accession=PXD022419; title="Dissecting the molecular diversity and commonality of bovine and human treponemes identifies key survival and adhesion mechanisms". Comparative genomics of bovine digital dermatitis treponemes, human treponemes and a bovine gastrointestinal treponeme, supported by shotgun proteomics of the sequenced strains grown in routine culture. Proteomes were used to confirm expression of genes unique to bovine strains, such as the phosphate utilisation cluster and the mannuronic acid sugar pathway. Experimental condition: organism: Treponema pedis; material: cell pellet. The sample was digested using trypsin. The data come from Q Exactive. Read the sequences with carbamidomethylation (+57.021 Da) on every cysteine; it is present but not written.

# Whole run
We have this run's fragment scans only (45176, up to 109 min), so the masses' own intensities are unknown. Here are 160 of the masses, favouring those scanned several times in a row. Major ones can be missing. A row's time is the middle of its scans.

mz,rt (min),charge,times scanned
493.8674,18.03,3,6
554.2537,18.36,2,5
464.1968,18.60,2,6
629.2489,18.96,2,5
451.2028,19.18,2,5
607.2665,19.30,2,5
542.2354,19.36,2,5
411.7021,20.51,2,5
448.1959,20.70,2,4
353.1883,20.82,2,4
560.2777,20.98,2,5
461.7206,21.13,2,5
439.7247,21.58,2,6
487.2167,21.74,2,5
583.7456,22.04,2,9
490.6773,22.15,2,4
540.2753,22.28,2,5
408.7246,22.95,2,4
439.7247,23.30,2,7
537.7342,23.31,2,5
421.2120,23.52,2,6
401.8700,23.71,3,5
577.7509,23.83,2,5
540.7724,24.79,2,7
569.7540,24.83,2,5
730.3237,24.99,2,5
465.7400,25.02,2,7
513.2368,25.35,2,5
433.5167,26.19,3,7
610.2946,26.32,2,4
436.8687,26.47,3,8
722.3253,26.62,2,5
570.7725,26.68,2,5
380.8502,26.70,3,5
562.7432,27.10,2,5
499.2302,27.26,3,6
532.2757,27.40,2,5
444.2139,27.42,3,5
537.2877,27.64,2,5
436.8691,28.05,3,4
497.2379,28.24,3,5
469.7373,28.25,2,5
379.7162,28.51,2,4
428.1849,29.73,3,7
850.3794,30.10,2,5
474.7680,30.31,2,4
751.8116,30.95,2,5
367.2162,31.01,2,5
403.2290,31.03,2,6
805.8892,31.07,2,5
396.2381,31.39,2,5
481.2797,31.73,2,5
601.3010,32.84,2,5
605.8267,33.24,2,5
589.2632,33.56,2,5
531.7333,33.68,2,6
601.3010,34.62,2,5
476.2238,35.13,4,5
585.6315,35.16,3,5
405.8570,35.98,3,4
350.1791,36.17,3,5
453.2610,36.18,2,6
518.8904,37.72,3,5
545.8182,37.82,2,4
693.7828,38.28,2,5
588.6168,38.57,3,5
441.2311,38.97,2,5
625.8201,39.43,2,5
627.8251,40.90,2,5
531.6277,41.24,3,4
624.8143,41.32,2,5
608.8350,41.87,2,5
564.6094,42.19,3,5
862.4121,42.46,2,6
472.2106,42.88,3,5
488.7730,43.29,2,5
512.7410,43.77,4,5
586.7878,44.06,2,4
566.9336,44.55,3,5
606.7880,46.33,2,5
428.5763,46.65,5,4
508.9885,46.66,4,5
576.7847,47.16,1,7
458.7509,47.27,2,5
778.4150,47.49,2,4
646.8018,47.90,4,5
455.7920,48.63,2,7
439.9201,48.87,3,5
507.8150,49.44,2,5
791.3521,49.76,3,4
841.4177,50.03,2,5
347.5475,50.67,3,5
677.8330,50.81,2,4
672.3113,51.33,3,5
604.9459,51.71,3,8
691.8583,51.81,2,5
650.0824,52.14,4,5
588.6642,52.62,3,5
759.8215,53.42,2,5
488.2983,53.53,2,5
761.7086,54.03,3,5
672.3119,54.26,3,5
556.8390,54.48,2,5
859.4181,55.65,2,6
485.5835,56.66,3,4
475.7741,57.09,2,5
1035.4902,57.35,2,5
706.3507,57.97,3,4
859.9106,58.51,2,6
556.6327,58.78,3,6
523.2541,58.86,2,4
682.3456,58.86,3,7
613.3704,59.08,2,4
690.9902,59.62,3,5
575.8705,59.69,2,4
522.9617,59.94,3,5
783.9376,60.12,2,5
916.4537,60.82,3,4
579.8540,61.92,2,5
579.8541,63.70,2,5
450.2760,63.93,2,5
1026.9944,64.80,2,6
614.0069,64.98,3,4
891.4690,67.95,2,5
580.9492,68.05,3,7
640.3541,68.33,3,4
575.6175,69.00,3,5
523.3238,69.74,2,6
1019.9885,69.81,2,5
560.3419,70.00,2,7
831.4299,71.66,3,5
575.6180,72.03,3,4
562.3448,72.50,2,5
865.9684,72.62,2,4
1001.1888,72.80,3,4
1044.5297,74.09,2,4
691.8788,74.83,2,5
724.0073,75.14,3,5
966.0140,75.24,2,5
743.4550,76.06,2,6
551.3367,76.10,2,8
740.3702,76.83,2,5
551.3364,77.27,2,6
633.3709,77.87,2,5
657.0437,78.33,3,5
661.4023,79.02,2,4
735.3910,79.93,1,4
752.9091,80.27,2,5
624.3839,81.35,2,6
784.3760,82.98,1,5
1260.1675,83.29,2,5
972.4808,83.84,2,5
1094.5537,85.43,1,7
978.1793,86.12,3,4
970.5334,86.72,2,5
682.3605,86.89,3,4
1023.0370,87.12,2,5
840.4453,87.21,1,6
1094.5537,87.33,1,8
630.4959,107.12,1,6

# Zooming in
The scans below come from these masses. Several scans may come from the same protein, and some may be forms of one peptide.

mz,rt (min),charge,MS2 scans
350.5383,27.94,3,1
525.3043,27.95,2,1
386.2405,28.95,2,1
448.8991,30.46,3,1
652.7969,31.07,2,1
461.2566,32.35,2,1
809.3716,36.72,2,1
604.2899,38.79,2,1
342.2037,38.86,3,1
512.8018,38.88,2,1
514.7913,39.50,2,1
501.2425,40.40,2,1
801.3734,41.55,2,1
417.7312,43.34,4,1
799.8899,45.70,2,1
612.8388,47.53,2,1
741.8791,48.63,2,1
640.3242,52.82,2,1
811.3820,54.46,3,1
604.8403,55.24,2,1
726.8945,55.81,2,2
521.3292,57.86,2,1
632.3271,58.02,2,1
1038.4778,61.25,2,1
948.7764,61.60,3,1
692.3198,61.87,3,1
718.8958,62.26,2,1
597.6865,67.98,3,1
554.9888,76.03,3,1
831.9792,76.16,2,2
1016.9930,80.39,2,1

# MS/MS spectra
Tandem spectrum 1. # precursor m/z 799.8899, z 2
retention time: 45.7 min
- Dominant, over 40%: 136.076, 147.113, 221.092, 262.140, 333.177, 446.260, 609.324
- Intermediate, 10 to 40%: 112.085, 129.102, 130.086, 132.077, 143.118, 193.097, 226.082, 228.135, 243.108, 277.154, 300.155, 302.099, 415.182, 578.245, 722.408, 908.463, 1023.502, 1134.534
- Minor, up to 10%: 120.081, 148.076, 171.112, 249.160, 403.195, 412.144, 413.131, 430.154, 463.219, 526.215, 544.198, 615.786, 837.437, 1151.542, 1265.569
Interpretation: YGINQDADIYIADK
Assignment confidence: 0.99
Runners-up: -
Protein: Peptidase S9 prolyl oligopeptidase (TPE_0725, S6A342, Treponema pedis)
Labelled peaks: y1-H2O = 129.10 | y1-NH3 = 130.09 | imm. Y = 136.08 | int. GI-CO = 143.12 | y1 = 147.11 | int. GI = 171.11 | a2 = 193.10 | b2 = 221.09 | int. IN = 228.14 | int. NQ = 243.11 | int. IY-CO = 249.16 | y2 = 262.14 | int. IY = 277.15 | int. ADI = 300.16 | int. DAD = 302.10 | y3 = 333.18 | int. DADI = 415.18 | int. QDAD = 430.15 | y4 = 446.26 | int. ADIY = 463.22 | y5 = 609.32 | y6 = 722.41 | y7 = 837.44 | y9 = 1023.50 | y10-NH3 = 1134.53

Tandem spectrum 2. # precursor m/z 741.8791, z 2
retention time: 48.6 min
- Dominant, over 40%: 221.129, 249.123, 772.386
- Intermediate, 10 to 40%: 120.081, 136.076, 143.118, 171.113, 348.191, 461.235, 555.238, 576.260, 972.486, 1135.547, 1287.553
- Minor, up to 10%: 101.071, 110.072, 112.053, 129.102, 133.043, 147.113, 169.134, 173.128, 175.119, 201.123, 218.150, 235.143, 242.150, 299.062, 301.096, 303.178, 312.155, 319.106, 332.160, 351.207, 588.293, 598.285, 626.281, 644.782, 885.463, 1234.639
Interpretation: TFVYSLPVDGGEAK
Assignment confidence: 0.99
Runners-up: -
Protein: Peptidase S9 prolyl oligopeptidase (TPE_0725, S6A342, Treponema pedis)
Labelled peaks: imm. F = 120.08 | y1-H2O = 129.10 | imm. Y = 136.08 | y1 = 147.11 | y2-NH3 = 201.12 | y2 = 218.15 | a2 = 221.13 | b2 = 249.12 | int. PVD = 312.16 | b3 = 348.19 | y5 = 461.24 | int. PVDGGE = 555.24 | y6 = 576.26 | b5 = 598.29 | y8 = 772.39 | y9 = 885.46 | y10 = 972.49 | y11 = 1135.55 | y12 = 1234.64

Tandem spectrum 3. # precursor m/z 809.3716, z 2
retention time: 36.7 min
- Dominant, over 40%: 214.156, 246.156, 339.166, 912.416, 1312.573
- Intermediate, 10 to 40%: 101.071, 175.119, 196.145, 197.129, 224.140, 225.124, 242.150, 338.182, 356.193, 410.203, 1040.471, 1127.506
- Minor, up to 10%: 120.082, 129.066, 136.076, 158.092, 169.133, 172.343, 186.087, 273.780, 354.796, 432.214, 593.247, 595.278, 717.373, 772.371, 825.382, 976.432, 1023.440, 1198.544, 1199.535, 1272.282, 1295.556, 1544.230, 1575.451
Interpretation: QLNASQSFM(ox)YADAR
Assignment confidence: 0.99
Runners-up: -
Protein: Peptidase S9 prolyl oligopeptidase (TPE_0725, S6A342, Treponema pedis)
Labelled peaks: a1 = 101.07 | imm. F = 120.08 | imm. Y = 136.08 | y1-NH3 = 158.09 | y1 = 175.12 | int. NA = 186.09 | a2 = 214.16 | b2-H2O = 224.14 | b2-NH3 = 225.12 | b2 = 242.15 | y2 = 246.16 | b3-H2O = 338.18 | b3-NH3 = 339.17 | b3 = 356.19 | b4-NH3 = 410.20 | y4 = 432.21 | y5 = 595.28 | y8-CH4SO = 912.42 | y8 = 976.43 | b9 = 1023.44 | y10-CH4SO = 1127.51 | y11-CH4SO = 1198.54

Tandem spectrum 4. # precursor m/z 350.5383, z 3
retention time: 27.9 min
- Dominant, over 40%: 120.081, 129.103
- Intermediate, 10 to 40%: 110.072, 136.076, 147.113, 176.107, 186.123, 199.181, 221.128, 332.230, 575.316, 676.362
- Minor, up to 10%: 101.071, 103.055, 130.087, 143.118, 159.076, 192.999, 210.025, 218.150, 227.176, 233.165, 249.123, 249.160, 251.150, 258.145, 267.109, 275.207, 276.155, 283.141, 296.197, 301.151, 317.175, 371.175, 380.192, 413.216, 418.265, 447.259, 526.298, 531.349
Interpretation: IIFTGADGKK
Assignment confidence: 0.99
Runners-up: -
Protein: Peptidase S9 prolyl oligopeptidase (TPE_0725, S6A342, Treponema pedis)
Labelled peaks: imm. F = 120.08 | y1-H2O = 129.10 | y1-NH3 = 130.09 | y1 = 147.11 | int. TG = 159.08 | int. GK = 186.12 | a2 = 199.18 | int. FT-CO = 221.13 | b2 = 227.18 | int. FT = 249.12 | y2 = 275.21 | int. DGK = 301.15 | y3 = 332.23 | y4 = 447.26 | y6 = 575.32 | y7 = 676.36

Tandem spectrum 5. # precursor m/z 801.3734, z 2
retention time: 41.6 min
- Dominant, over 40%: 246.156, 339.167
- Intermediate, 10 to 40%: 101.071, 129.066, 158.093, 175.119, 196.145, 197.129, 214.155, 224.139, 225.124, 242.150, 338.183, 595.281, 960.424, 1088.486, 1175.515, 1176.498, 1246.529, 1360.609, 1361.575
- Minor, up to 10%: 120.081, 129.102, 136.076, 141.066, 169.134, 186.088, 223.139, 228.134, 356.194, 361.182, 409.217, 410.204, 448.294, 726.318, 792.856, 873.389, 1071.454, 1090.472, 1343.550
Compared with scan 3, this peptide measures about 16.00 Da lighter. Shared peaks include scan 3's b2, b3, y1, y2 and y5. Shifted by that mass: scan 3's y8 to 960.42.
Interpretation: QLNASQSFMYADAR
Assignment confidence: 0.99
Runners-up: -
Protein: Peptidase S9 prolyl oligopeptidase (TPE_0725, S6A342, Treponema pedis)
Labelled peaks: a1 = 101.07 | imm. F = 120.08 | imm. Y = 136.08 | y1-NH3 = 158.09 | y1 = 175.12 | int. NA = 186.09 | a2 = 214.16 | b2-H2O = 224.14 | b2-NH3 = 225.12 | int. LN = 228.13 | b2 = 242.15 | y2 = 246.16 | b3-H2O = 338.18 | b3-NH3 = 339.17 | b3 = 356.19 | y3 = 361.18 | b4-H2O = 409.22 | b4-NH3 = 410.20 | y5 = 595.28 | y6 = 726.32 | prec-NH3²⁺ = 792.86 | y7 = 873.39 | y8 = 960.42 | y9-NH3 = 1071.45 | y9 = 1088.49 | y10 = 1175.52 | y11 = 1246.53 | y12-NH3 = 1343.55 | y12 = 1360.61

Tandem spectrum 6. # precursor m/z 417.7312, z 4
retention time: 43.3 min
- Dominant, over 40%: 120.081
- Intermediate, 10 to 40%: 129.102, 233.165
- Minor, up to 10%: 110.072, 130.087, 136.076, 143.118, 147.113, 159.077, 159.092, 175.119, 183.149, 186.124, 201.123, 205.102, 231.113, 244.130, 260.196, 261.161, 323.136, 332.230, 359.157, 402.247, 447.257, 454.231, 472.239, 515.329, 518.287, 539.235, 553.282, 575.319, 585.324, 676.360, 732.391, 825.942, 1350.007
Compared with scan 4, this peptide measures about 618.30 Da heavier. Shared peaks include scan 4's y1, y3, y4, y6 and y7.
Interpretation: FLDDKIIFTGADGKK
Assignment confidence: 0.99
Runners-up: -
Protein: Peptidase S9 prolyl oligopeptidase (TPE_0725, S6A342, Treponema pedis)
Labelled peaks: imm. F = 120.08 | y1-H2O = 129.10 | y1-NH3 = 130.09 | y1 = 147.11 | int. TG = 159.08 | int. GK = 186.12 | a2 = 233.17 | int. DK = 244.13 | b2 = 261.16 | y3 = 332.23 | int. DDK = 359.16 | y4 = 447.26 | int. LDDK = 472.24 | y5 = 518.29 | y6 = 575.32 | y7 = 676.36 | b6 = 732.39

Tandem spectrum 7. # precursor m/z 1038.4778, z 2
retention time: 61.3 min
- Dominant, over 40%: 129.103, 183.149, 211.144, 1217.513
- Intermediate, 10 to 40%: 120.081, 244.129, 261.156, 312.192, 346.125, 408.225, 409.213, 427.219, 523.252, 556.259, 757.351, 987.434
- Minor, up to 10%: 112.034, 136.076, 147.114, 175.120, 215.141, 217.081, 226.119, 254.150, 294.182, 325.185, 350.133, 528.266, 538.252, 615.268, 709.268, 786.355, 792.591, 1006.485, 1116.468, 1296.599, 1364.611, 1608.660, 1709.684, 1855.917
Interpretation: GVPLTDEFTETESFDFNK
Assignment confidence: 0.99
Runners-up: -
Protein: Peptidase S9 prolyl oligopeptidase (TPE_0725, S6A342, Treponema pedis)
Labelled peaks: imm. F = 120.08 | a2 = 129.10 | y1 = 147.11 | int. PL-CO = 183.15 | int. PL = 211.14 | int. LT = 215.14 | int. TD = 217.08 | y2-NH3 = 244.13 | b3 = 254.15 | y2 = 261.16 | int. PLT-H2O = 294.18 | int. PLT = 312.19 | int. TDE = 346.13 | int. SFD = 350.13 | y3 = 408.23 | int. PLTD = 427.22 | y4 = 523.25 | int. PLTDE = 556.26 | y6 = 757.35 | y8 = 987.43 | y9 = 1116.47 | y10 = 1217.51 | y11 = 1364.61 | y13 = 1608.66 | y14 = 1709.68

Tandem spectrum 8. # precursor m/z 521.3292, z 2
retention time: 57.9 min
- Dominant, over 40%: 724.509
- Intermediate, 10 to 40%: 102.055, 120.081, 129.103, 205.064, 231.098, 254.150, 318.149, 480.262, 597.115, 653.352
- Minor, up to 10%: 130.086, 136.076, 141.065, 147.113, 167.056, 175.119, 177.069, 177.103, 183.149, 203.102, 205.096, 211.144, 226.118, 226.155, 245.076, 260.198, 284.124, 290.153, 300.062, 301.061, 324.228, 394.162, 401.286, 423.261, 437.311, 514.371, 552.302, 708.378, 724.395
Interpretation: M(ox)GIPLILIR
Assignment confidence: 0.99
Runners-up: -
Protein: Adenine phosphoribosyltransferase (apt, S6A8R2, Treponema pedis)
Labelled peaks: b2-CH4SO = 141.07 | y1 = 175.12 | a2 = 177.07 | int. IP-CO = 183.15 | b2 = 205.06 | int. IP = 211.14 | b3-CH4SO = 254.15 | a3 = 290.15 | b3 = 318.15 | int. IPL = 324.23 | y3 = 401.29 | int. IPLI = 437.31 | y4 = 514.37 | y6 = 724.51
Another precursor seems to contribute: KFGFIDEATEYLK (3+, m/z 520.94): y1 = 147.11 | y2 = 260.20 | y3 = 423.26 | b4 = 480.26 | y4 = 552.30 | y5 = 653.35

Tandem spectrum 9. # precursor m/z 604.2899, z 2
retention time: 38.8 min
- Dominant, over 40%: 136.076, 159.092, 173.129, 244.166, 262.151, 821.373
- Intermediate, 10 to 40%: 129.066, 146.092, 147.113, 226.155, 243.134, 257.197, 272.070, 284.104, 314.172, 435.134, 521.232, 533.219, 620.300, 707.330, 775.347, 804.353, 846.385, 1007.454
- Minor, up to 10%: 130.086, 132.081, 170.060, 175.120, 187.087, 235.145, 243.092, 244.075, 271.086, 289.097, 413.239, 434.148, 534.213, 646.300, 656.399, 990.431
Interpretation: SLWNSVGSDSR
Assignment confidence: 0.99
Runners-up: -
Protein: Peptidase S9 prolyl oligopeptidase (TPE_0725, S6A342, Treponema pedis)
Labelled peaks: imm. W = 159.09 | a2 = 173.13 | y1 = 175.12 | y2 = 262.15 | y5 = 521.23 | y6 = 620.30 | y7 = 707.33 | y8-NH3 = 804.35 | y8 = 821.37 | y9-NH3 = 990.43 | y9 = 1007.45

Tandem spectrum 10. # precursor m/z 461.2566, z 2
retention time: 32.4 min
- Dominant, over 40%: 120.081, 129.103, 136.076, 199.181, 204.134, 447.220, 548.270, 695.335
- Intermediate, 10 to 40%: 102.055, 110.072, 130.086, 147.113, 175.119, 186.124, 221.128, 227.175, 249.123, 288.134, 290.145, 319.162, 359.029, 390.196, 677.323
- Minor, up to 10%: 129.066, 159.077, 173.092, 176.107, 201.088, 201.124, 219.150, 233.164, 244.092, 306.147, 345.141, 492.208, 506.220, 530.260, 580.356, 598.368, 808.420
Compared with scan 4, the neutral mass is about 128.09 Da lighter. The peaks in common include scan 4's b2 and y1. Moved by the same mass: that scan's y3 to 204.13 (y2 here), y4 to 319.16 (y3 here), y6 to 447.22 (y5 here), y7 to 548.27 (y6 here).
Interpretation: IIFTGADGK
Assignment confidence: 0.99
Runners-up: -
Protein: Peptidase S9 prolyl oligopeptidase (TPE_0725, S6A342, Treponema pedis)
Labelled peaks: imm. F = 120.08 | int. GA = 129.07 | y1-H2O = 129.10 | y1-NH3 = 130.09 | y1 = 147.11 | int. TG = 159.08 | y2-H2O = 186.12 | a2 = 199.18 | y2 = 204.13 | int. FT-CO = 221.13 | b2 = 227.18 | int. GAD = 244.09 | int. FT = 249.12 | int. FTG-H2O = 288.13 | int. FTG = 306.15 | y3 = 319.16 | int. TGAD = 345.14 | y4 = 390.20 | y5 = 447.22 | y6-H2O = 530.26 | y6 = 548.27 | y7-H2O = 677.32 | y7 = 695.34 | y8 = 808.42

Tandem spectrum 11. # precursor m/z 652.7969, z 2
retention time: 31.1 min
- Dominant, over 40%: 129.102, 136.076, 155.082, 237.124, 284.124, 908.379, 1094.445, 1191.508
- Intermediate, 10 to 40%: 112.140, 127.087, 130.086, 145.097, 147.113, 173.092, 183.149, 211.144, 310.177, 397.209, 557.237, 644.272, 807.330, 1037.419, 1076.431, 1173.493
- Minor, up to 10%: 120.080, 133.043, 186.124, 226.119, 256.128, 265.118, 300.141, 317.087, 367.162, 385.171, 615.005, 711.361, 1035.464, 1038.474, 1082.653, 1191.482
Interpretation: LPGETYSCSYK
Assignment confidence: 0.99
Runners-up: -
Protein: Adenine phosphoribosyltransferase (apt, S6A8R2, Treponema pedis)
Labelled peaks: int. PG-CO = 127.09 | y1-H2O = 129.10 | y1-NH3 = 130.09 | imm. C(cam) = 133.04 | imm. Y = 136.08 | y1 = 147.11 | int. PG = 155.08 | a2 = 183.15 | b2 = 211.14 | int. TY-CO = 237.12 | int. TY = 265.12 | int. PGE = 284.12 | y2 = 310.18 | int. PGET = 385.17 | b4 = 397.21 | y4 = 557.24 | y5 = 644.27 | y6 = 807.33 | b8 = 908.38 | y8 = 1037.42 | y9-H2O = 1076.43 | y9 = 1094.45 | y10-H2O = 1173.49 | y10 = 1191.51

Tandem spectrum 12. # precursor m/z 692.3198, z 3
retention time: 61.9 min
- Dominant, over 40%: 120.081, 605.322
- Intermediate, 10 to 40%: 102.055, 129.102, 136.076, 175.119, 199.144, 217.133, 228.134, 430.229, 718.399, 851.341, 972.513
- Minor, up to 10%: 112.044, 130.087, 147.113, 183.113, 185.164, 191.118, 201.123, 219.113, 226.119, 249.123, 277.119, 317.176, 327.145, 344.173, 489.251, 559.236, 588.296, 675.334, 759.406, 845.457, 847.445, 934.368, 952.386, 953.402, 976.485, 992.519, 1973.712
Interpretation: KDEADYETFEEIPFWR
Assignment confidence: 0.99
Runners-up: -
Protein: Peptidase S9 prolyl oligopeptidase (TPE_0725, S6A342, Treponema pedis)
Labelled peaks: imm. E = 102.06 | imm. F = 120.08 | imm. Y = 136.08 | y1 = 175.12 | b2-H2O = 226.12 | int. TF = 249.12 | int. FE = 277.12 | y2-NH3 = 344.17 | b5 = 559.24 | y4-NH3 = 588.30 | y4 = 605.32 | y5 = 718.40 | y6 = 847.45 | b7 = 851.34 | b8-H2O = 934.37 | b8 = 952.39 | y7 = 976.49

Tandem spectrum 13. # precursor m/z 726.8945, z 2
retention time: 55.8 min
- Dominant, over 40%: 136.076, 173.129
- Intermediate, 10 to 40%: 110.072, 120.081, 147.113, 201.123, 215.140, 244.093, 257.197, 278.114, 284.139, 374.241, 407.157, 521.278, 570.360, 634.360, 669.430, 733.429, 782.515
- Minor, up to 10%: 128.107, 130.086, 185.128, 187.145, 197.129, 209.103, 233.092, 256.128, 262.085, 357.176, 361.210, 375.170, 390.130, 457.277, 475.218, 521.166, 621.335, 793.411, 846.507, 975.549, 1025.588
Interpretation: SIYNELVLM(ox)NLK
Assignment confidence: 0.99
Runners-up: -
Protein: Peptidase S9 prolyl oligopeptidase (TPE_0725, S6A342, Treponema pedis)
Labelled peaks: y1-NH3 = 130.09 | imm. Y = 136.08 | y1 = 147.11 | a2 = 173.13 | b2 = 201.12 | int. NE = 244.09 | int. M(ox)N = 262.09 | int. YN = 278.11 | int. NEL = 357.18 | y3 = 374.24 | int. LM(ox)N = 375.17 | int. YNE = 407.16 | y4-CH4SO = 457.28 | y4 = 521.28 | y5-CH4SO = 570.36 | y5 = 634.36 | y6-CH4SO = 669.43 | y6 = 733.43 | y7-CH4SO = 782.52 | y7 = 846.51 | y8 = 975.55

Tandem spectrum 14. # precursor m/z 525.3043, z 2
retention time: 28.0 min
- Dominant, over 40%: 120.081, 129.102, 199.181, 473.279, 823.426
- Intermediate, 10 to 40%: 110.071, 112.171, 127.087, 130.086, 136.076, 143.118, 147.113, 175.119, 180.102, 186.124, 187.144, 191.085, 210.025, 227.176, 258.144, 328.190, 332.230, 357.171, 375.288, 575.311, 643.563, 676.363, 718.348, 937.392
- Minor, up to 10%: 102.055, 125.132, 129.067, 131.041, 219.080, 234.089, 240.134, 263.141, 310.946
The same neutral mass as scan 4, at another charge and at about the same time. Shared peaks include scan 4's b2, y1, y3, y6 and y7.
Interpretation: IIFTGADGKK
Assignment confidence: 0.99
Runners-up: -
Protein: Peptidase S9 prolyl oligopeptidase (TPE_0725, S6A342, Treponema pedis)
Labelled peaks: imm. F = 120.08 | y1-H2O = 129.10 | y1-NH3 = 130.09 | y1 = 147.11 | a2 = 199.18 | b2 = 227.18 | y3 = 332.23 | y6 = 575.31 | y7 = 676.36 | y8 = 823.43

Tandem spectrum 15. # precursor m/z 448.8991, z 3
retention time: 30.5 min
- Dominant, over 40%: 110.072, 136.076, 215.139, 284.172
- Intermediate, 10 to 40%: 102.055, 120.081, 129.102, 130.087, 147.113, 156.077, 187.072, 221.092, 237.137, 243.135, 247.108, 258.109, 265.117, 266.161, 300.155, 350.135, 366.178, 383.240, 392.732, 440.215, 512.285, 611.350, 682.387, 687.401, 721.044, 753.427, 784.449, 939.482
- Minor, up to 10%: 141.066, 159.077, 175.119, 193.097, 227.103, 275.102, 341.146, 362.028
Interpretation: LEYGEAAVEVHK
Assignment confidence: 0.99
Runners-up: -
Protein: Adenine phosphoribosyltransferase (apt, S6A8R2, Treponema pedis)
Labelled peaks: imm. E = 102.06 | imm. H = 110.07 | y1-H2O = 129.10 | y1-NH3 = 130.09 | imm. Y = 136.08 | y1 = 147.11 | int. GE-CO = 159.08 | int. GE = 187.07 | int. YG-CO = 193.10 | a2 = 215.14 | int. YG = 221.09 | int. VH = 237.14 | b2 = 243.14 | int. GEA = 258.11 | y2-H2O = 266.16 | y2 = 284.17 | int. AVE = 300.16 | int. EYG = 350.14 | int. EVH = 366.18 | y3 = 383.24 | y4 = 512.29 | y5 = 611.35 | y6 = 682.39 | y7 = 753.43 | y9 = 939.48

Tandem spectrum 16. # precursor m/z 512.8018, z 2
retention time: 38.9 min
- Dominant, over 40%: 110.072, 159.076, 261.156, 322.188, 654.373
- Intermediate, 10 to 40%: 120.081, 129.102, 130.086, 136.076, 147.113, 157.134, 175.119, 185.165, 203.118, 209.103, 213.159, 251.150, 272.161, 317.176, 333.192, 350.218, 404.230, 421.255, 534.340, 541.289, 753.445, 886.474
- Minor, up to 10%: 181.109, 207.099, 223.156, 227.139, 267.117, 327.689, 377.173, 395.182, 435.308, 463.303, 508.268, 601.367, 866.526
Interpretation: SALVLHAWK
Assignment confidence: 0.99
Runners-up: -
Protein: Peptidase S9 prolyl oligopeptidase (TPE_0725, S6A342, Treponema pedis)
Labelled peaks: imm. H = 110.07 | y1-H2O = 129.10 | y1-NH3 = 130.09 | y1 = 147.11 | b2 = 159.08 | int. HA-CO = 181.11 | int. LV-CO = 185.17 | int. HA = 209.10 | int. LV = 213.16 | int. LH-CO = 223.16 | int. LH = 251.15 | b3 = 272.16 | int. LHA = 322.19 | y5²⁺ = 327.69 | y2 = 333.19 | int. VLH = 350.22 | int. HAW = 395.18 | y3 = 404.23 | int. VLHA = 421.26 | int. LVLH = 463.30 | int. LHAW = 508.27 | y4 = 541.29 | y5 = 654.37 | y6 = 753.45 | y7 = 866.53

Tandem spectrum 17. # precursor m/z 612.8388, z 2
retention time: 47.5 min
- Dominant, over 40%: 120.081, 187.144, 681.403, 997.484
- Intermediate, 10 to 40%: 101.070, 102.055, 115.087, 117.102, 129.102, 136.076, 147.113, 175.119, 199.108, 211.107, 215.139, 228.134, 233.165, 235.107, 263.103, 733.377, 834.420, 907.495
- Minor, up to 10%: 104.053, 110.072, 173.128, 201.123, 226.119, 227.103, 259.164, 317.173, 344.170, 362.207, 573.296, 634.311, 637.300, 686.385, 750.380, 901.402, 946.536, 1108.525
Interpretation: TLFLLNM(ox)QTK
Assignment confidence: 0.99
Runners-up: -
Protein: Peptidase S9 prolyl oligopeptidase (TPE_0725, S6A342, Treponema pedis)
Labelled peaks: imm. Q = 101.07 | imm. M = 104.05 | imm. F = 120.08 | y1-H2O = 129.10 | y1 = 147.11 | a2 = 187.14 | b2 = 215.14 | b3 = 362.21 | y5-CH4SO = 573.30 | y5 = 637.30 | y6-CH4SO = 686.39 | y6 = 750.38 | y8-CH4SO = 946.54

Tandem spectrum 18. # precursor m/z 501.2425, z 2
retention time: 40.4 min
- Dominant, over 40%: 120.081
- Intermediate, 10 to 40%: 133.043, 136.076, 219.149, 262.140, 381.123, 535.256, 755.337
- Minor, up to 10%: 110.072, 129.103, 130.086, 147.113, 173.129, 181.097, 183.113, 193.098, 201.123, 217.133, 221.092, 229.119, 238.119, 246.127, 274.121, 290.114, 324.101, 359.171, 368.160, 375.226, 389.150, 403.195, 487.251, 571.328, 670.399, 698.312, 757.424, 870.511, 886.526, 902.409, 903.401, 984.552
Interpretation: VFGYCLDK
Assignment confidence: 0.99
Runners-up: -
Protein: Adenine phosphoribosyltransferase (apt, S6A8R2, Treponema pedis)
Labelled peaks: imm. F = 120.08 | y1-H2O = 129.10 | y1-NH3 = 130.09 | imm. C(cam) = 133.04 | imm. Y = 136.08 | y1 = 147.11 | int. GY-CO = 193.10 | int. LD-CO = 201.12 | a2 = 219.15 | int. GY = 221.09 | int. LD = 229.12 | int. CL-CO = 246.13 | y2 = 262.14 | int. CL = 274.12 | int. YC = 324.10 | int. FGY = 368.16 | y3 = 375.23 | int. GYC = 381.12 | int. CLD = 389.15 | y4 = 535.26 | y5 = 698.31 | y6 = 755.34 | y7 = 902.41

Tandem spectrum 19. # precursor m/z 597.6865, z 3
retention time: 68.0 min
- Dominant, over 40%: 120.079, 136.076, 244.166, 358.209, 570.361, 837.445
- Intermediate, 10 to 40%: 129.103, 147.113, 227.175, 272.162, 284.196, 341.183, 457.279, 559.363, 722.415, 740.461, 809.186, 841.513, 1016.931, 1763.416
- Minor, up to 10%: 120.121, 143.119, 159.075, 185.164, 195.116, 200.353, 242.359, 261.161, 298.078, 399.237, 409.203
Interpretation: KGILFYDITGILVNPK
Assignment confidence: 0.99
Runners-up: -
Protein: Adenine phosphoribosyltransferase (apt, S6A8R2, Treponema pedis)
Labelled peaks: imm. F = 120.08 | y1-H2O = 129.10 | imm. Y = 136.08 | y1 = 147.11 | int. TG = 159.08 | int. IL = 227.18 | y2 = 244.17 | int. LF = 261.16 | int. ITG = 272.16 | int. GIL = 284.20 | y3-NH3 = 341.18 | y3 = 358.21 | y4 = 457.28 | b5 = 559.36 | y5 = 570.36 | b6 = 722.42 | y7 = 740.46 | b7 = 837.45 | y8 = 841.51

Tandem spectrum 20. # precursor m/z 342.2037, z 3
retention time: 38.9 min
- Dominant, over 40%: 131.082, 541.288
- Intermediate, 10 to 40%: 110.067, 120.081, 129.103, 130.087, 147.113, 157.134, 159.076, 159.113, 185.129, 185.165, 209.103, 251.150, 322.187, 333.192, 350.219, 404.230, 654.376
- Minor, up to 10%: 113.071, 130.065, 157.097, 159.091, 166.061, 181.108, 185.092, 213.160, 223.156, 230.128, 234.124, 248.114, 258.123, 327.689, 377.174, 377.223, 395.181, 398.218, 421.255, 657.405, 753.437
Same neutral mass as scan 16, at another charge and at about the same time. The peaks in common include scan 16's b2, y1, y2, y3, y4, y5, y5²⁺ and y6.
Interpretation: SALVLHAWK
Assignment confidence: 0.99
Runners-up: -
Protein: Peptidase S9 prolyl oligopeptidase (TPE_0725, S6A342, Treponema pedis)
Labelled peaks: y1-H2O = 129.10 | y1-NH3 = 130.09 | a2 = 131.08 | y1 = 147.11 | int. AL-CO = 157.13 | b2 = 159.08 | imm. W = 159.09 | int. HA-CO = 181.11 | int. AL = 185.13 | int. LV-CO = 185.17 | int. HA = 209.10 | int. LV = 213.16 | int. LH-CO = 223.16 | int. AW-CO = 230.13 | int. LH = 251.15 | int. AW = 258.12 | int. LHA = 322.19 | y5²⁺ = 327.69 | y2 = 333.19 | int. VLH = 350.22 | y6²⁺ = 377.22 | int. HAW = 395.18 | y3 = 404.23 | int. VLHA = 421.26 | y4 = 541.29 | y5 = 654.38 | y6 = 753.44

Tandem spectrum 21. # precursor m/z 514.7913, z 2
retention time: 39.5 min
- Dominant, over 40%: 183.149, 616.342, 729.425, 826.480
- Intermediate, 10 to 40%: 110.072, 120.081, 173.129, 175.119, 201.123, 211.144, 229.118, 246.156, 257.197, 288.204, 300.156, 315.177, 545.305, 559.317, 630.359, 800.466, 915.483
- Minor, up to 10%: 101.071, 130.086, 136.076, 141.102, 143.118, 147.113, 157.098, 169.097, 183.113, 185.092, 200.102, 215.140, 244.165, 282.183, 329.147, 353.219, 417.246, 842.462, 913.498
Interpretation: IDAVAAIEAR
Assignment confidence: 0.99
Runners-up: -
Protein: Adenine phosphoribosyltransferase (apt, S6A8R2, Treponema pedis)
Labelled peaks: y1 = 175.12 | a2 = 201.12 | b2 = 229.12 | y2 = 246.16 | b3 = 300.16 | y5 = 559.32 | y6 = 630.36 | y7 = 729.43 | y8 = 800.47 | y9 = 915.48
Another precursor seems to contribute: LSPLAQELR (2+, m/z 513.80): y2 = 288.20 | y3 = 417.25 | y4 = 545.31 | y5 = 616.34 | y7 = 826.48

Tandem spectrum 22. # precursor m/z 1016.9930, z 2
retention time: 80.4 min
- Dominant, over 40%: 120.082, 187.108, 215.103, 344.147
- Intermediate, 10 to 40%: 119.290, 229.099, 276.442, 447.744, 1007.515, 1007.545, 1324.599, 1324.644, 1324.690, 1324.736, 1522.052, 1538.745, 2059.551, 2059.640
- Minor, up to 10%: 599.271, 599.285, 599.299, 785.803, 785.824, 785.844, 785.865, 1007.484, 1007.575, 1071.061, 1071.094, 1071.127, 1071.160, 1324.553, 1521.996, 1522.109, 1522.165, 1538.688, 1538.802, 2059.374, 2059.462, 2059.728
Interpretation: not identified

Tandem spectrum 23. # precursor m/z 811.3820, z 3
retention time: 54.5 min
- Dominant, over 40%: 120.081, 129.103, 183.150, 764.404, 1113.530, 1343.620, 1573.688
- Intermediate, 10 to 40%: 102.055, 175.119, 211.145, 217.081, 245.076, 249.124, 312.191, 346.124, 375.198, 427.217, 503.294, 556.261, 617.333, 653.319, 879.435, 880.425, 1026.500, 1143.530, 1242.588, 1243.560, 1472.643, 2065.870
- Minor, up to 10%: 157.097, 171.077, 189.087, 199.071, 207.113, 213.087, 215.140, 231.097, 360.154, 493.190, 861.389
Compared with scan 7, this peptide measures about 356.18 Da heavier. Moved by the same mass: scan 7's y1 to 503.29 (y4 here), y2 to 617.33 (y5 here), y3 to 764.40 (y6 here), y4 to 879.44 (y7 here), y6 to 1113.53 (y9 here).
Interpretation: GVPLTDEFTETESFDFNKAER
Assignment confidence: 0.99
Runners-up: -
Protein: Peptidase S9 prolyl oligopeptidase (TPE_0725, S6A342, Treponema pedis)
Labelled peaks: imm. E = 102.06 | imm. F = 120.08 | a2 = 129.10 | b2 = 157.10 | y1 = 175.12 | int. PL-CO = 183.15 | int. TD-CO = 189.09 | int. TD-H2O = 199.07 | int. PL = 211.15 | int. TE-H2O = 213.09 | int. LT = 215.14 | int. TD = 217.08 | int. TE = 231.10 | int. DE = 245.08 | int. FT = 249.12 | int. PLT = 312.19 | int. TDE = 346.12 | y3 = 375.20 | int. PLTD = 427.22 | int. TDEF = 493.19 | y4 = 503.29 | int. PLTDE = 556.26 | y5 = 617.33 | y6 = 764.40 | y7 = 879.44 | y8 = 1026.50 | y9 = 1113.53 | y10 = 1242.59 | y11 = 1343.62

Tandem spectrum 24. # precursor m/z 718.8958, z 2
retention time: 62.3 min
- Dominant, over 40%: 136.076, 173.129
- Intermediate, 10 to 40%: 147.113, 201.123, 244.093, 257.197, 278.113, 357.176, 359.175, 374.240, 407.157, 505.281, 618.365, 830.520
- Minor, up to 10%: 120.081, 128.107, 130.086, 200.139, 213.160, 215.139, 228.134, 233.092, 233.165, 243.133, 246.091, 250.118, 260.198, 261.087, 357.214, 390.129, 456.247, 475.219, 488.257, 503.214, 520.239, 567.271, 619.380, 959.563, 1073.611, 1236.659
Relative to scan 13, the neutral mass is about 16.00 Da lighter. The peaks in common include that scan's b2, y1 and y3. Moved by the same mass: that scan's y4 to 505.28, y5 to 618.37, y7 to 830.52, y8 to 959.56.
Interpretation: SIYNELVLMNLK
Assignment confidence: 0.99
Runners-up: -
Protein: Peptidase S9 prolyl oligopeptidase (TPE_0725, S6A342, Treponema pedis)
Labelled peaks: y1-NH3 = 130.09 | imm. Y = 136.08 | y1 = 147.11 | a2 = 173.13 | int. NL-CO = 200.14 | b2 = 201.12 | int. LV = 213.16 | int. EL-CO = 215.14 | int. NL = 228.13 | int. EL = 243.13 | int. NE = 244.09 | int. MN = 246.09 | int. YN-CO = 250.12 | y2 = 260.20 | int. YN = 278.11 | int. NEL = 357.18 | y3-NH3 = 357.21 | int. LMN = 359.18 | y3 = 374.24 | int. YNE = 407.16 | int. NELV = 456.25 | y4-NH3 = 488.26 | y4 = 505.28 | int. IYNE = 520.24 | y5 = 618.37 | y7 = 830.52 | y8 = 959.56 | y9 = 1073.61 | y10 = 1236.66

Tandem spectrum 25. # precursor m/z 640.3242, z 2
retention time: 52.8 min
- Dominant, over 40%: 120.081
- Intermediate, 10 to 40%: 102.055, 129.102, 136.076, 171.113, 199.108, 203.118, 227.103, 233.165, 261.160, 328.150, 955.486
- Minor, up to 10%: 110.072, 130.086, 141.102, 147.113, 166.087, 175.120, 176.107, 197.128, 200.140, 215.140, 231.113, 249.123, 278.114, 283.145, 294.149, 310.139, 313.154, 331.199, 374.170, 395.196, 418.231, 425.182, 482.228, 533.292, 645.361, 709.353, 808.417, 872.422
Interpretation: LFFYNLSTM(ox)K
Assignment confidence: 0.99
Runners-up: -
Protein: Peptidase S9 prolyl oligopeptidase (TPE_0725, S6A342, Treponema pedis)
Labelled peaks: imm. F = 120.08 | y1-H2O = 129.10 | y1-NH3 = 130.09 | imm. Y = 136.08 | y1 = 147.11 | a2 = 233.17 | b2 = 261.16 | int. YN = 278.11 | y2 = 294.15 | y3-CH4SO = 331.20 | y3 = 395.20 | y4-CH4SO = 418.23 | int. FYN = 425.18 | y4 = 482.23 | y6-CH4SO = 645.36 | y6 = 709.35 | y7-CH4SO = 808.42 | y7 = 872.42 | y8-CH4SO = 955.49

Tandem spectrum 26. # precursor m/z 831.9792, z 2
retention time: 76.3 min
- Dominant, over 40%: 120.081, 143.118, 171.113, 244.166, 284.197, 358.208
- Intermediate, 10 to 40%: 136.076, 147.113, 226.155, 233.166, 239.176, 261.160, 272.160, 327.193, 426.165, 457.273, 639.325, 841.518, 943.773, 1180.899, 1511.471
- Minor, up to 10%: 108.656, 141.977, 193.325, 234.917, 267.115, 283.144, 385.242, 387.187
Relative to scan 19, the neutral mass is about 128.09 Da lighter. Recurring here: that scan's y1, y2, y3, y4 and y8.
Interpretation: GILFYDITGILVNPK
Assignment confidence: 0.99
Runners-up: -
Protein: Adenine phosphoribosyltransferase (apt, S6A8R2, Treponema pedis)
Labelled peaks: imm. F = 120.08 | imm. Y = 136.08 | a2 = 143.12 | y1 = 147.11 | b2 = 171.11 | y2-H2O = 226.16 | int. LF-CO = 233.17 | y2 = 244.17 | int. LF = 261.16 | int. ITG = 272.16 | b3 = 284.20 | y3 = 358.21 | int. ITGI = 385.24 | int. DITG = 387.19 | int. FYD = 426.17 | y4 = 457.27 | y8 = 841.52

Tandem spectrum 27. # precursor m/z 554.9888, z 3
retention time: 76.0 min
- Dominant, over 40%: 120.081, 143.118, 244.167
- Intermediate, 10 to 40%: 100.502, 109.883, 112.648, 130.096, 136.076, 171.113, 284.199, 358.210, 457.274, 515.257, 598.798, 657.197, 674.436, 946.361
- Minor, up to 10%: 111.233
The same neutral mass as scan 26, in a different charge state and at about the same time. Shared peaks include scan 26's b2, b3, y2, y3 and y4.
Interpretation: GILFYDITGILVNPK
Assignment confidence: 0.90
Runners-up: -
Protein: Adenine phosphoribosyltransferase (apt, S6A8R2, Treponema pedis)
Labelled peaks: imm. F = 120.08 | imm. Y = 136.08 | a2 = 143.12 | b2 = 171.11 | y2 = 244.17 | b3 = 284.20 | y3 = 358.21 | y4 = 457.27

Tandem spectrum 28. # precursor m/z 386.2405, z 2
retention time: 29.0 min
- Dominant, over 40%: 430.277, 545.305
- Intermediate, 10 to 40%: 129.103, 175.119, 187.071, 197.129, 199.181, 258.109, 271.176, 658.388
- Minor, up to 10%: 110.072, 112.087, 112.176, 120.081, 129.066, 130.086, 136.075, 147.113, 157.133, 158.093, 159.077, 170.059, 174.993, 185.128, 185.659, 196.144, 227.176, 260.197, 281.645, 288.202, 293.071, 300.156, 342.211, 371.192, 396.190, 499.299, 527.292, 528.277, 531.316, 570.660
Interpretation: IIDAAIR
Assignment confidence: 0.85
Runners-up: -
Protein: Adenine phosphoribosyltransferase (apt, S6A8R2, Treponema pedis)
Labelled peaks: imm. R-NH3 = 112.09 | int. AI-CO = 157.13 | y1-NH3 = 158.09 | int. DA-CO = 159.08 | y1 = 175.12 | int. AI = 185.13 | int. DA = 187.07 | a2 = 199.18 | b2 = 227.18 | int. DAA = 258.11 | y2-NH3 = 271.18 | y2 = 288.20 | int. IDA = 300.16 | y3-NH3 = 342.21 | int. IDAA = 371.19 | y4 = 430.28 | y5-H2O = 527.29 | y5-NH3 = 528.28 | y5 = 545.31 | y6 = 658.39

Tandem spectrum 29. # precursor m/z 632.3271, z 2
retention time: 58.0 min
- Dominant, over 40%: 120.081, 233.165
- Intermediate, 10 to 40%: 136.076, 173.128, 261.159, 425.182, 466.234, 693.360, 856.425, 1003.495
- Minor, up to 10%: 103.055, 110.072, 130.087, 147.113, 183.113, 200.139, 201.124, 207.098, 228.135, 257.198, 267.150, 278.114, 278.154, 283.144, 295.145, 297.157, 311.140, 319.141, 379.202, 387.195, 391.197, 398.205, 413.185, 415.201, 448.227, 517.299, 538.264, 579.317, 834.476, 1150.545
Relative to scan 25, this peptide measures about 15.99 Da lighter. The peaks in common include that scan's b2 and y1. Shifted by that mass: that scan's y2 to 278.15, y3 to 379.20, y4 to 466.23, y6 to 693.36, y7 to 856.43.
Interpretation: LFFYNLSTMK
Assignment confidence: 0.99
Runners-up: -
Protein: Peptidase S9 prolyl oligopeptidase (TPE_0725, S6A342, Treponema pedis)
Labelled peaks: imm. F = 120.08 | y1-NH3 = 130.09 | imm. Y = 136.08 | y1 = 147.11 | int. LS-CO = 173.13 | int. LS-H2O = 183.11 | int. NL-CO = 200.14 | int. LS = 201.12 | int. NL = 228.14 | a2 = 233.17 | b2 = 261.16 | int. FF-CO = 267.15 | int. YN = 278.11 | y2 = 278.15 | int. FY-CO = 283.14 | int. FF = 295.15 | int. FY = 311.14 | y3 = 379.20 | int. YNL = 391.20 | int. FYN = 425.18 | y4-H2O = 448.23 | y4 = 466.23 | int. FYNL = 538.26 | y5 = 579.32 | y6 = 693.36 | y7 = 856.43 | y8 = 1003.50

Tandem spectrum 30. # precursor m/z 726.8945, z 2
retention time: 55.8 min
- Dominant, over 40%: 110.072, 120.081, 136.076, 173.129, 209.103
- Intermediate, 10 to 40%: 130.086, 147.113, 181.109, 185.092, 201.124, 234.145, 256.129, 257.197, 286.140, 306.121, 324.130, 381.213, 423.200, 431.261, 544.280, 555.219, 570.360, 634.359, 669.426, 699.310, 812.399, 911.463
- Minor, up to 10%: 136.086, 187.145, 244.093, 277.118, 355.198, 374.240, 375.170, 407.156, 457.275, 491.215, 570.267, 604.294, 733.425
Same precursor as scan 13 and at about the same time. Recurring here: scan 13's b2, y1, y3, y5 and y6.
Interpretation: SIYNELVLM(ox)NLK
Assignment confidence: 0.90
Runners-up: -
Protein: Peptidase S9 prolyl oligopeptidase (TPE_0725, S6A342, Treponema pedis)
Labelled peaks: y1-NH3 = 130.09 | imm. Y = 136.08 | y1 = 147.11 | a2 = 173.13 | b2 = 201.12 | y3 = 374.24 | int. LM(ox)N = 375.17 | int. YNE = 407.16 | y4-CH4SO = 457.28 | y5-CH4SO = 570.36 | y5 = 634.36 | y6-CH4SO = 669.43 | y6 = 733.43
Another precursor seems to contribute: HADVFELVYFSK (2+, m/z 727.87): b2 = 209.10 | y2 = 234.15 | b3 = 324.13 | y3 = 381.21 | b4 = 423.20 | y4 = 544.28 | b5 = 570.27 | b6 = 699.31 | b7 = 812.40 | b8 = 911.46

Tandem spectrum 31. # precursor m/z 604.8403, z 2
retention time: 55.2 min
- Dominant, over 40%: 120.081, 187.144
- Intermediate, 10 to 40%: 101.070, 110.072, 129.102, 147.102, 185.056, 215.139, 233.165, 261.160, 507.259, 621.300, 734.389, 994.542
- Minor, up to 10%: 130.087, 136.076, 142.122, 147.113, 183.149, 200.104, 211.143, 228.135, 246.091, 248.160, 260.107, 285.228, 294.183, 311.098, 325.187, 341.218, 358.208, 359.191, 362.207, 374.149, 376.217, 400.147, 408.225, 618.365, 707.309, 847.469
Against scan 17, the neutral mass is about 16.00 Da lighter. The peaks in common include scan 17's b2, b3 and y1. Moved by the same mass: scan 17's y5 to 621.30, y6 to 734.39.
Interpretation: TLFLLNMQTK
Assignment confidence: 0.99
Runners-up: -
Protein: Peptidase S9 prolyl oligopeptidase (TPE_0725, S6A342, Treponema pedis)
Labelled peaks: imm. Q = 101.07 | imm. F = 120.08 | y1-H2O = 129.10 | y1-NH3 = 130.09 | y1 = 147.11 | a2 = 187.14 | b2 = 215.14 | int. LN = 228.14 | int. LF-CO = 233.17 | int. NM = 246.09 | y2 = 248.16 | int. MQ = 260.11 | int. LF = 261.16 | int. LLN = 341.22 | y3-H2O = 358.21 | y3-NH3 = 359.19 | b3 = 362.21 | int. NMQ = 374.15 | y3 = 376.22 | y4 = 507.26 | y5 = 621.30 | y6 = 734.39 | y7 = 847.47 | y8 = 994.54

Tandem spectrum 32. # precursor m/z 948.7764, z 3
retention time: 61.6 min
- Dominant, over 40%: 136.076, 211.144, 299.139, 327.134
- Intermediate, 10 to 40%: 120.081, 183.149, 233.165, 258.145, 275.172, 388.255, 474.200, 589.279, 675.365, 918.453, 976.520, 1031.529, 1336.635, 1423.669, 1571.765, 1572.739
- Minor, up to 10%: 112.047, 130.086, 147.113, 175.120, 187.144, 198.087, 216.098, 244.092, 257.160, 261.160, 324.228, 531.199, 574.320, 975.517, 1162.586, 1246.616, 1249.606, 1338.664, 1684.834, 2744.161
Interpretation: YYFITTEDDSSYINTINETGEIQK
Assignment confidence: 0.90
Runners-up: -
Protein: Peptidase S9 prolyl oligopeptidase (TPE_0725, S6A342, Treponema pedis)
Labelled peaks: imm. F = 120.08 | y1-NH3 = 130.09 | imm. Y = 136.08 | y1 = 147.11 | int. NT-H2O = 198.09 | int. NT = 216.10 | int. FI-CO = 233.17 | int. NE = 244.09 | y2-H2O = 257.16 | y2-NH3 = 258.15 | int. FI = 261.16 | y2 = 275.17 | a2 = 299.14 | b2 = 327.13 | y3 = 388.26 | b3 = 474.20 | y5 = 574.32 | y6 = 675.37 | y8 = 918.45 | y9 = 1031.53 | y11 = 1246.62

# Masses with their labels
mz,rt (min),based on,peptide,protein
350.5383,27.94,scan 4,IIFTGADGKK,Peptidase S9 prolyl oligopeptidase (S6A342)
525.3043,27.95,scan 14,IIFTGADGKK,Peptidase S9 prolyl oligopeptidase (S6A342)
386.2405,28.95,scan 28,IIDAAIR,apt
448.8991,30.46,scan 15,LEYGEAAVEVHK,apt
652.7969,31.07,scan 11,LPGETYSCSYK,apt
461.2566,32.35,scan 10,IIFTGADGK,Peptidase S9 prolyl oligopeptidase (S6A342)
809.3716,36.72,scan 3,QLNASQSFM(ox)YADAR,Peptidase S9 prolyl oligopeptidase (S6A342)
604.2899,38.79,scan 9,SLWNSVGSDSR,Peptidase S9 prolyl oligopeptidase (S6A342)
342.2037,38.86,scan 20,SALVLHAWK,Peptidase S9 prolyl oligopeptidase (S6A342)
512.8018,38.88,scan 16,SALVLHAWK,Peptidase S9 prolyl oligopeptidase (S6A342)
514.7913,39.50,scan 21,IDAVAAIEAR,apt
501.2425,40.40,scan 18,VFGYCLDK,apt
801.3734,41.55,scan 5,QLNASQSFMYADAR,Peptidase S9 prolyl oligopeptidase (S6A342)
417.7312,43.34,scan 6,FLDDKIIFTGADGKK,Peptidase S9 prolyl oligopeptidase (S6A342)
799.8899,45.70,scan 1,YGINQDADIYIADK,Peptidase S9 prolyl oligopeptidase (S6A342)
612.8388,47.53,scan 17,TLFLLNM(ox)QTK,Peptidase S9 prolyl oligopeptidase (S6A342)
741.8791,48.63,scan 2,TFVYSLPVDGGEAK,Peptidase S9 prolyl oligopeptidase (S6A342)
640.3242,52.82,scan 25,LFFYNLSTM(ox)K,Peptidase S9 prolyl oligopeptidase (S6A342)
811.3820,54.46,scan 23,GVPLTDEFTETESFDFNKAER,Peptidase S9 prolyl oligopeptidase (S6A342)
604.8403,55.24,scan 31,TLFLLNMQTK,Peptidase S9 prolyl oligopeptidase (S6A342)
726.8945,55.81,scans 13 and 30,SIYNELVLM(ox)NLK,Peptidase S9 prolyl oligopeptidase (S6A342)
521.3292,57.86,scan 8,M(ox)GIPLILIR,apt
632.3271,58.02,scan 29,LFFYNLSTMK,Peptidase S9 prolyl oligopeptidase (S6A342)
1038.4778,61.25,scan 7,GVPLTDEFTETESFDFNK,Peptidase S9 prolyl oligopeptidase (S6A342)
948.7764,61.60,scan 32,YYFITTEDDSSYINTINETGEIQK,Peptidase S9 prolyl oligopeptidase (S6A342)
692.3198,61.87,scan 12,KDEADYETFEEIPFWR,Peptidase S9 prolyl oligopeptidase (S6A342)
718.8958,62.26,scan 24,SIYNELVLMNLK,Peptidase S9 prolyl oligopeptidase (S6A342)
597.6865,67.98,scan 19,KGILFYDITGILVNPK,apt
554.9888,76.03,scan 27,GILFYDITGILVNPK,apt
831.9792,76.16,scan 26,GILFYDITGILVNPK,apt
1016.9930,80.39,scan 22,unknown,-

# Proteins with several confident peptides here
- Scans 1, 2, 3, 4, 5, 6, 7, 9, 10, 12, 13, 14, 16, 17, 20, 23, 24, 25, 29, 30, 31 and 32: 15 peptides of Peptidase S9 prolyl oligopeptidase (TPE_0725, S6A342, Treponema pedis). These scans cover residues 44-53, 91-104, 123-131, 148-163, 176-206, 220-231, 237-279, 294-304 and 318-341 of its 656 residues.
- Scans 8, 11, 15, 18, 19, 21, 26, 27 and 28: 8 peptides of Adenine phosphoribosyltransferase (apt, S6A8R2, Treponema pedis). These scans cover residues 5-11, 19-42, 52-61, 73-81 and 86-108 of its 176 residues.